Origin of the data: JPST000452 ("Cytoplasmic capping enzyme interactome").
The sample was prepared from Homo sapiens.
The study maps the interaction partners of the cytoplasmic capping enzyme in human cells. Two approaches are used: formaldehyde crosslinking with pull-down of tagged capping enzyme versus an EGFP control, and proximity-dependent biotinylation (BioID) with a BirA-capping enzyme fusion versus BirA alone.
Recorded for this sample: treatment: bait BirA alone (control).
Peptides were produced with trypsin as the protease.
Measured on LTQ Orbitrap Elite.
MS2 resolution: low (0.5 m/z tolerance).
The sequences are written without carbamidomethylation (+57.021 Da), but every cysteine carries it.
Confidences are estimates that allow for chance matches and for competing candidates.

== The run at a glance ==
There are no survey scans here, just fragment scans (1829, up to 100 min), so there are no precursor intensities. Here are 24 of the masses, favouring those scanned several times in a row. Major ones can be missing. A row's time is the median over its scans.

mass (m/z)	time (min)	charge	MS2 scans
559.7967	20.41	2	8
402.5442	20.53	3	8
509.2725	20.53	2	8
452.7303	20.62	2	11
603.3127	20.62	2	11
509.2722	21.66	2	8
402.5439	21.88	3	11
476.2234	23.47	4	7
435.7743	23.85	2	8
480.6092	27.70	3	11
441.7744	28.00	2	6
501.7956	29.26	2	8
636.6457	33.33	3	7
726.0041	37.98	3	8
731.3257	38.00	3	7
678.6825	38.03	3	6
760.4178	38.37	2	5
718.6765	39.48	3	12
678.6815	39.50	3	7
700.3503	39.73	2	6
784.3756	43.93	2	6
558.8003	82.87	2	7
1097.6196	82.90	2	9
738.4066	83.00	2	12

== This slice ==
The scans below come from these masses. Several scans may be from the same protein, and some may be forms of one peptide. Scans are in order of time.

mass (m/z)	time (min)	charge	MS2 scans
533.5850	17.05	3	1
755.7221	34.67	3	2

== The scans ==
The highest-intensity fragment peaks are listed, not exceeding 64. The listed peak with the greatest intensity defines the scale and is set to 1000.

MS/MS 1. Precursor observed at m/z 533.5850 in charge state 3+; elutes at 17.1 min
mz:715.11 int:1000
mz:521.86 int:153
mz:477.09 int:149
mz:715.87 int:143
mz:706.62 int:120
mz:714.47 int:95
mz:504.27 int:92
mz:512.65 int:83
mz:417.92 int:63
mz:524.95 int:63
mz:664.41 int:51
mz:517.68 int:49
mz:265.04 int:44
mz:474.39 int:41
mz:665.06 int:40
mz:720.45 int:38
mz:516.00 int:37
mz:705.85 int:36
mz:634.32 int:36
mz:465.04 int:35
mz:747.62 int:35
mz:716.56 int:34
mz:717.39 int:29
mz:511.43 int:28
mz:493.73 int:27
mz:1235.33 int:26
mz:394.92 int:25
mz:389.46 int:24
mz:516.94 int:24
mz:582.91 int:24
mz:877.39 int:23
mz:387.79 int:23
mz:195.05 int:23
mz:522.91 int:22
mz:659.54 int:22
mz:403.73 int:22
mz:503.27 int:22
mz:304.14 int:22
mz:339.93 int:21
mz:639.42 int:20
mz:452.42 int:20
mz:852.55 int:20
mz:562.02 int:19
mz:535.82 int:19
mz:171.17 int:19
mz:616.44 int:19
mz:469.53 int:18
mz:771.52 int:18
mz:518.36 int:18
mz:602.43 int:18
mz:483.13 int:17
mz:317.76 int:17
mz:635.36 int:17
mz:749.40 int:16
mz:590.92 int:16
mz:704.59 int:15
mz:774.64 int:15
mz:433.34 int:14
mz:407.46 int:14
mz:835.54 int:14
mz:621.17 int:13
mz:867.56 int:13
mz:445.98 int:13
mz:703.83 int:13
Likeliest peptide: AVTEQGHELSNEER, probability 99%
What each peak is: 304.14 (y2) | 474.39 (b9-H2O++) | 477.09 (y12+++) | 504.27 (y13-H2O+++ or y13-NH3+++) | 634.32 (y5) | 635.36 (y5 13C) | 639.42 (b12-H2O++) | 664.41 (y11++) | 705.85 (y12-H2O++) | 706.62 (y12-NH3++) | 715.11 (y12++)

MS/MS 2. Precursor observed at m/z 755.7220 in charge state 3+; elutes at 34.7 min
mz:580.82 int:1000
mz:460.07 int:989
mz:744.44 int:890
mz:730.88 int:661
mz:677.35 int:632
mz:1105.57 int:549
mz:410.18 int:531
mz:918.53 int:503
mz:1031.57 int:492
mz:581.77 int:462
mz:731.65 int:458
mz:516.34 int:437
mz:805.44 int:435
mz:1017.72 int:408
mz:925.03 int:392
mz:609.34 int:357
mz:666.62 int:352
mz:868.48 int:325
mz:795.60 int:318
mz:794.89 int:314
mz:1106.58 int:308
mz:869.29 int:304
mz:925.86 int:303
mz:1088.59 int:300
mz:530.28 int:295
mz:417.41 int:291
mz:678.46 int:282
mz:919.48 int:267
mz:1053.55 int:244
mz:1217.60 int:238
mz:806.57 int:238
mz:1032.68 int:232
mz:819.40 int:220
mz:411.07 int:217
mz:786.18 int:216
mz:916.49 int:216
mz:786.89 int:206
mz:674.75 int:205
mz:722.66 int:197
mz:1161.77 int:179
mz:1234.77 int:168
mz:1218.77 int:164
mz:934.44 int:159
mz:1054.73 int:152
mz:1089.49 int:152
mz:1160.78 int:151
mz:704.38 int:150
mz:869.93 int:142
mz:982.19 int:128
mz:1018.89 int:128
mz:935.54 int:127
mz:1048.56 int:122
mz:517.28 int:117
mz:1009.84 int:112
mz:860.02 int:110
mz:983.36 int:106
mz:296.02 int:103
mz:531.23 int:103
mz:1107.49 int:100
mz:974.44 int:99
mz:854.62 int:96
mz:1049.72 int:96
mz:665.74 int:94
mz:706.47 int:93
Likeliest peptide: DSTLIM[Oxidation]QLLRDNLTLWTSE, probability 80%; alternatively another sequence or form, probability 20%
What each peak is: 516.34 (b9++) | 530.28 (b5) | 531.23 (b5 13C) | 674.75 (y11++) | 677.35 (b6) | 678.46 (b6 13C) | 730.88 (y12++) | 794.89 (y13++) | 805.44 (b7) | 806.57 (b7 13C) | 868.48 (y14++) | 918.53 (b8) | 919.48 (b8 13C) | 925.03 (y15++) | 1031.57 (b9) | 1032.68 (b9 13C) | 1217.60 (y10-NH3) | 1218.77 (y10-NH3 13C) | 1234.77 (y10)

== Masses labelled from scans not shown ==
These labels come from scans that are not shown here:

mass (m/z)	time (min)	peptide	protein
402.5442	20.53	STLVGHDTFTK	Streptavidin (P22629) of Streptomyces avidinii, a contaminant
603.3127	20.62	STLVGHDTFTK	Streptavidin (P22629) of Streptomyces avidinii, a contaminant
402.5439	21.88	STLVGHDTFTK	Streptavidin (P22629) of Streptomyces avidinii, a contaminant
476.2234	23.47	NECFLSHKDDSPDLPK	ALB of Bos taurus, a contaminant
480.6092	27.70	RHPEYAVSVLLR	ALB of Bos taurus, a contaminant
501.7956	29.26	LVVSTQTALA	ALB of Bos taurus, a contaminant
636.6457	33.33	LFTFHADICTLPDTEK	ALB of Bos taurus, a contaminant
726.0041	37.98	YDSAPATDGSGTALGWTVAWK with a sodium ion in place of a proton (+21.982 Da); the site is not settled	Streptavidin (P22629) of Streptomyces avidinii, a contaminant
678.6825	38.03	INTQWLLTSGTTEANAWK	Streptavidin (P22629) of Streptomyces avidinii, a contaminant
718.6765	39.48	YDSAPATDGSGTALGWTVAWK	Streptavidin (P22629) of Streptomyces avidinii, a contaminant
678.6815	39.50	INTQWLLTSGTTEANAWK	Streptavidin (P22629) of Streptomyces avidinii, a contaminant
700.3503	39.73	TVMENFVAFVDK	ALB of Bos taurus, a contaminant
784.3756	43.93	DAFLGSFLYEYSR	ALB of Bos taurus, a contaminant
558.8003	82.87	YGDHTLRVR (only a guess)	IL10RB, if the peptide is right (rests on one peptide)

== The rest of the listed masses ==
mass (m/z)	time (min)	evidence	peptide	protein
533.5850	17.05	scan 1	AVTEQGHELSNEER	YWHAB
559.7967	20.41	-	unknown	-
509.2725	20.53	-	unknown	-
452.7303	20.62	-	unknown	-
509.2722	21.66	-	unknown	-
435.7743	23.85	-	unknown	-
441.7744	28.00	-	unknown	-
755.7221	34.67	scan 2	DSTLIM[Oxidation]QLLRDNLTLWTSE (uncertain)	YWHAB, if the peptide is right
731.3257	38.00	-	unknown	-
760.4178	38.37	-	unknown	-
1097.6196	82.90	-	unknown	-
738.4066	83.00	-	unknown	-